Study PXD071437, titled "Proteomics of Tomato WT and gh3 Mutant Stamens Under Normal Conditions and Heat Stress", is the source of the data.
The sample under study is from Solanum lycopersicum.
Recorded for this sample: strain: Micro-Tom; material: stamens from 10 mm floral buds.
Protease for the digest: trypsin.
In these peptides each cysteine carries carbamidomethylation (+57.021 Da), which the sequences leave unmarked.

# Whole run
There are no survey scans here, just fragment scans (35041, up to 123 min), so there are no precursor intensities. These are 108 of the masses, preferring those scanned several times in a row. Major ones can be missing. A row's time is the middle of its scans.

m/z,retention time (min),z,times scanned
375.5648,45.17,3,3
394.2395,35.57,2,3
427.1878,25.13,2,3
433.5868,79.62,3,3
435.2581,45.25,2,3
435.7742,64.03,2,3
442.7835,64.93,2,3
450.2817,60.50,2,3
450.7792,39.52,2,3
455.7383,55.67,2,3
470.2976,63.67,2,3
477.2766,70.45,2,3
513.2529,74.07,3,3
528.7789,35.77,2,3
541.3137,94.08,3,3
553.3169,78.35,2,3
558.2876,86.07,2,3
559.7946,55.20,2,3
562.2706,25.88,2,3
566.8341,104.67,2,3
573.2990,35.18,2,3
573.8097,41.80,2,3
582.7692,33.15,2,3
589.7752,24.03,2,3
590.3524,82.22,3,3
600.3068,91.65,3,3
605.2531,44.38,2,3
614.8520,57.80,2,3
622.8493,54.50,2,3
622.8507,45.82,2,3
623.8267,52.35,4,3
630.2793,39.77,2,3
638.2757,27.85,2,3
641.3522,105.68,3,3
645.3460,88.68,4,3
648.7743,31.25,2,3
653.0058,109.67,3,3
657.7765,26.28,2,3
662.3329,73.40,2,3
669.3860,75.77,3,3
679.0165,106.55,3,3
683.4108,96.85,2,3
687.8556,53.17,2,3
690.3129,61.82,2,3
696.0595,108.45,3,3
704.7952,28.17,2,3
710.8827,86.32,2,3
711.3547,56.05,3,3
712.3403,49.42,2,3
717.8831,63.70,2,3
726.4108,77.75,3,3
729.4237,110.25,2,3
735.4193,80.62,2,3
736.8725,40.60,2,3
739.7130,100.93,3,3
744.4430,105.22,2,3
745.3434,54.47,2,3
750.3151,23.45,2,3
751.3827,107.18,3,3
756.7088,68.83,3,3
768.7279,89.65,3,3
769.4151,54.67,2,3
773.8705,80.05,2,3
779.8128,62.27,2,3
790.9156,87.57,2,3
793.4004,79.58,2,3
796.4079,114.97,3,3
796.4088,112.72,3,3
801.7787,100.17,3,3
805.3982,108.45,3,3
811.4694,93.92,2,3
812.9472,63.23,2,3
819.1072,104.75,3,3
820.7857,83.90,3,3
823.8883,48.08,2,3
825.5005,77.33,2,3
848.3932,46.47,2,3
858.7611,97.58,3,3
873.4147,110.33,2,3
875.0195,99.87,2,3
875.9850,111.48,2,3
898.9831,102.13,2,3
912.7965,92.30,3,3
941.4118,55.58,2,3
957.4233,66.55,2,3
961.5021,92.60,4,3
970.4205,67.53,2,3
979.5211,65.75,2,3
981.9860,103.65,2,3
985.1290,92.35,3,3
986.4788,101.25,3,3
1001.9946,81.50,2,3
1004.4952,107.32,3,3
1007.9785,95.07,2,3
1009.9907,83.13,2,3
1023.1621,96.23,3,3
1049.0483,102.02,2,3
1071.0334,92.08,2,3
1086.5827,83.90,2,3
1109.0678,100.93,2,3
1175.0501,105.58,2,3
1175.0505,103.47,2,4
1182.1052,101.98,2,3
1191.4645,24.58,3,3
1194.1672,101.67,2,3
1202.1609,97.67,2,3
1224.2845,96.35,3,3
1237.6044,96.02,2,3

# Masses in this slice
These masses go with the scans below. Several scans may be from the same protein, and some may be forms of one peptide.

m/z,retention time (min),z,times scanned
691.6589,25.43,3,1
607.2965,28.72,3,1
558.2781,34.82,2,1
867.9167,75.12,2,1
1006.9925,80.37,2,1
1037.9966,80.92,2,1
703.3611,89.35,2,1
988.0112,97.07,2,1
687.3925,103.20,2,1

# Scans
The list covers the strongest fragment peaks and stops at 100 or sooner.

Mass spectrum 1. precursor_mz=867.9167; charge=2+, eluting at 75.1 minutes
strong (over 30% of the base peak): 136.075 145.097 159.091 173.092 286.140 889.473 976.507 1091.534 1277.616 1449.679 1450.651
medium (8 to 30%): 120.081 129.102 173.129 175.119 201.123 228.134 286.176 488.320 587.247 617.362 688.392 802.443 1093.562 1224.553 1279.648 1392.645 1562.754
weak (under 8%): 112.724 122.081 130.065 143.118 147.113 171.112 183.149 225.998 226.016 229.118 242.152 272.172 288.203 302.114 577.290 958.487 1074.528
Ion assignments: y1 +R (175.119) | y2 +I (288.203) | y4 +SL (488.320) | y5 +E (617.362) | y7 +NA (802.443) | y8 +S (889.473) | y9 +S (976.507) | y10 +D (1091.534) | y11 +W (1277.616) | y12 +D (1392.645) | y14 +LG (1562.754) | b2 +TA (173.092) | b3 +L (286.176) | y9-H2O (958.487) | a2 (145.097) | int(LG-CO) (143.118) | int(LG) (171.112) | int(SL-CO) (173.129) | int(SL) (201.123) | int(ALG) (242.152) | int(LGD) (286.140) | int(DW) (302.114) | immonium W (159.091)
Ranking:
* TALGDWDSSNAESLIR (firm, 99%)

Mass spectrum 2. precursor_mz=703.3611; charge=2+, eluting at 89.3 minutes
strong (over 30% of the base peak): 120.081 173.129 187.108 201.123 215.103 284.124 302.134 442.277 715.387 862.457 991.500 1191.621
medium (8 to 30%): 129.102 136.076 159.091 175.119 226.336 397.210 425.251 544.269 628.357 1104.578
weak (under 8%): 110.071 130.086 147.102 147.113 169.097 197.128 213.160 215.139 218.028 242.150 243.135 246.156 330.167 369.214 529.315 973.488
Ion assignments: y1 +R (175.119) | y2 +A (246.156) | y4 +PV (442.277) | y5 +W (628.357) | y6 +S (715.387) | y7 +F (862.457) | y8 +E (991.500) | y9 +L (1104.578) | y10 +S (1191.621) | b2 +DV (215.103) | b3 +S (302.134) | y4-NH3 (425.251) | y8-H2O (973.488) | b3-H2O (284.124) | b4-H2O (397.210) | a2 (187.108) | int(SL-CO) (173.129) | int(PV) (197.128) | int(SL) (201.123) | int(LE-CO) (215.139) | int(LE) (243.135) | int(SLE) (330.167) | immonium F (120.081) | immonium W (159.091)
Ranking:
* DVSLEFSWPVAR (firm, 99%)

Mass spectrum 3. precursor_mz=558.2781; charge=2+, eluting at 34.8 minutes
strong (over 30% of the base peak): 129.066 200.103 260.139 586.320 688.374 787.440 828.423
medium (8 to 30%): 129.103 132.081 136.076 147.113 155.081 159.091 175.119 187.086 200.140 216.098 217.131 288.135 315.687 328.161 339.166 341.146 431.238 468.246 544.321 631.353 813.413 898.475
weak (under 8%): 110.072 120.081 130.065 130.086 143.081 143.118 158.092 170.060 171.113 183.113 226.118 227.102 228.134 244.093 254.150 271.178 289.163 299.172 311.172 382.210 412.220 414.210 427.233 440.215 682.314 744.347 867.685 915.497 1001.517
Ion assignments: nothing assigned
Ranking: unassigned

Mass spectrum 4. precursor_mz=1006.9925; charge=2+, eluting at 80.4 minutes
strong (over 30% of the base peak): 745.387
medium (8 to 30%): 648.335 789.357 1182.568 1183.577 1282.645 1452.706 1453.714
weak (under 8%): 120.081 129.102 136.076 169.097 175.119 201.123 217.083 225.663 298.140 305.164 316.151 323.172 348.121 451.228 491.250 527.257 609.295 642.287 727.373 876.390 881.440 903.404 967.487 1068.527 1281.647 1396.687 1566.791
Ion assignments: y1 +R (175.119) | y3 +FE (451.228) | y5 +SA (609.295) | y9 (967.487) | y10 +T (1068.527) | y11 +N (1182.568) | y12 +V (1281.647) | y14 +GN (1452.706) | b3 +VSE (316.151) | b2-H2O (169.097) | b3-H2O (298.140) | immonium F (120.081) | y11 isotope (1183.577) | y12 isotope (1282.645) | y14 isotope (1453.714)
Ranking:
* VSEMLGNVNTSSALSAFER as its M+1 isotope (good, 90%)

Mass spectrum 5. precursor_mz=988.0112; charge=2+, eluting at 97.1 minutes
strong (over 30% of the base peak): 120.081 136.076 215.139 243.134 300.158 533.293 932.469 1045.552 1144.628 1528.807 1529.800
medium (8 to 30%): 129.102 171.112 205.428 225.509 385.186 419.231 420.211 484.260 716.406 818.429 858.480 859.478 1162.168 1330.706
Ion assignments: y4 (420.211) | y5 +L (533.293) | y8 +GEV (818.429) | y9 +N (932.469) | y10 +I (1045.552) | y11 +V (1144.628) | y12 +W (1330.706) | y14 +PT (1528.807) | b2 +LE (243.134) | b3 +G (300.158) | y1-H2O (129.102) | a2 (215.139) | int(PTW) (385.186) | int(PTWV) (484.260) | immonium F (120.081) | y14 isotope (1529.800)
Ranking:
* LEGFPTWVINGEVLSGEK (firm, 99%)

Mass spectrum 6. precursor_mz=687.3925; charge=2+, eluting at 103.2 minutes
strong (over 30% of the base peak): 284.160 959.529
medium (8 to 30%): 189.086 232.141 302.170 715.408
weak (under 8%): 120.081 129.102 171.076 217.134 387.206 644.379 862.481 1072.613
Ion assignments: y2 +GR (232.141) | y7 (715.408) | y8 +F (862.481) | y9 +P (959.529) | y10 +I (1072.613) | b2 +TS (189.086) | b3 +I (302.170) | b2-H2O (171.076) | b3-H2O (284.160) | immonium F (120.081)
Ranking:
* TSIIPFAAILDGR (firm, 99%)

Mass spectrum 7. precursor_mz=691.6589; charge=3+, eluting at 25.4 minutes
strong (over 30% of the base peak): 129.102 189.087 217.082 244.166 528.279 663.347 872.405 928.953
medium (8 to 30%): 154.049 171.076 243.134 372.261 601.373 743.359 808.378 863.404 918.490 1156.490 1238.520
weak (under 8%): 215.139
Ion assignments: y2 +PK (244.166) | y3 +K (372.261) | y5 +TQ (601.373) | y8 +TSE (918.490) | y13(2+) (743.359) | y15(2+) +EE (872.405) | y16(2+) +I (928.953) | b2 +SE (217.082) | y1-H2O (129.102) | y15-H2O(2+) (863.404) | b11-H2O (1238.520) | a2 (189.087) | int(EI-CO) (215.139) | int(EI) (243.134)
Ranking:
* SEIEETHEAETSETQKPK (good, 90%)

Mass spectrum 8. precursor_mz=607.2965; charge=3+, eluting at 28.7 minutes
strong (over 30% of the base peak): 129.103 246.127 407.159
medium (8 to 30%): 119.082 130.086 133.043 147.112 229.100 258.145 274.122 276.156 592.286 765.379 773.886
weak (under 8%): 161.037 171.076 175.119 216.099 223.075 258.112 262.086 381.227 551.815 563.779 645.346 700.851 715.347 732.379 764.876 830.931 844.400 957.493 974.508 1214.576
Ion assignments: y1 +K (147.112) | y2 +E (276.156) | y6 (732.379) | y8 +NK (974.508) | y9(2+) +K (551.815) | y13(2+) (773.886) | b2 +CI (274.122) | y1-H2O (129.103) | y1-NH3 (130.086) | y2-H2O (258.145) | y6-NH3 (715.347) | y8-NH3 (957.493) | y12-NH3(2+) (700.851) | y13-H2O(2+) (764.876) | y13-NH3(2+) (765.379) | a1 (133.043) | a2 (246.127)
Ranking:
* CIEEGEKNKEDIVEK (good, 90%)

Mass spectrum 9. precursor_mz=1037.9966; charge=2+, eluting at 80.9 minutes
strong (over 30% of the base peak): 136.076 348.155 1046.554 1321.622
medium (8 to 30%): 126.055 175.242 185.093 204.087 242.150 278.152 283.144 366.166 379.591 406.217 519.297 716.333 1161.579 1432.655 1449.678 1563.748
Ion assignments: y2 +MK (278.152) | y3 +Q (406.217) | y4 +L (519.297) | y9 (1046.554) | y10 +D (1161.579) | y11 +C (1321.622) | y12 +Q (1449.678) | b3 +TTY (366.166) | y12-NH3 (1432.655) | y12-H2O(2+) (716.333) | b2-H2O (185.093) | b3-H2O (348.155) | int(IQ) (242.150) | immonium Y (136.076)
Ranking:
* TTYFIQCDPTETVLQMK (firm, 99%)

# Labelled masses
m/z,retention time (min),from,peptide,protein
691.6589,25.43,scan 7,SEIEETHEAETSETQKPK,GCK domain-containing protein (K4BY38)
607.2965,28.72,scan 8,CIEEGEKNKEDIVEK,GCK domain-containing protein (K4BY38)
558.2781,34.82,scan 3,unknown,-
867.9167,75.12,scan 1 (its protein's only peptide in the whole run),TALGDWDSSNAESLIR,Heparanase-like protein 3 (A0A3Q7INV1) (rests on one peptide)
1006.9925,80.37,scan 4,VSEMLGNVNTSSALSAFER as its M+1 isotope,-
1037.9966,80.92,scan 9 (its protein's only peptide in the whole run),TTYFIQCDPTETVLQMK,Ubiquitin-like domain-containing protein (A0A3Q7GLH8) (rests on one peptide)
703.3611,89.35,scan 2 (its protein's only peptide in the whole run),DVSLEFSWPVAR,Mevalonate kinase (A0A3Q7EN40) (rests on one peptide)
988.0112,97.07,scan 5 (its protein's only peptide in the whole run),LEGFPTWVINGEVLSGEK,VKOR (rests on one peptide)
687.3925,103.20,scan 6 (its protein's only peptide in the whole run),TSIIPFAAILDGR,15-cis-zeta-carotene isomerase (A0A097PQ02) (rests on one peptide)

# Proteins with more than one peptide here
- Scans 7 and 8: 2 peptides of GCK domain-containing protein (K4BY38). These scans cover residues 43-60 and 100-114 of its 244 residues.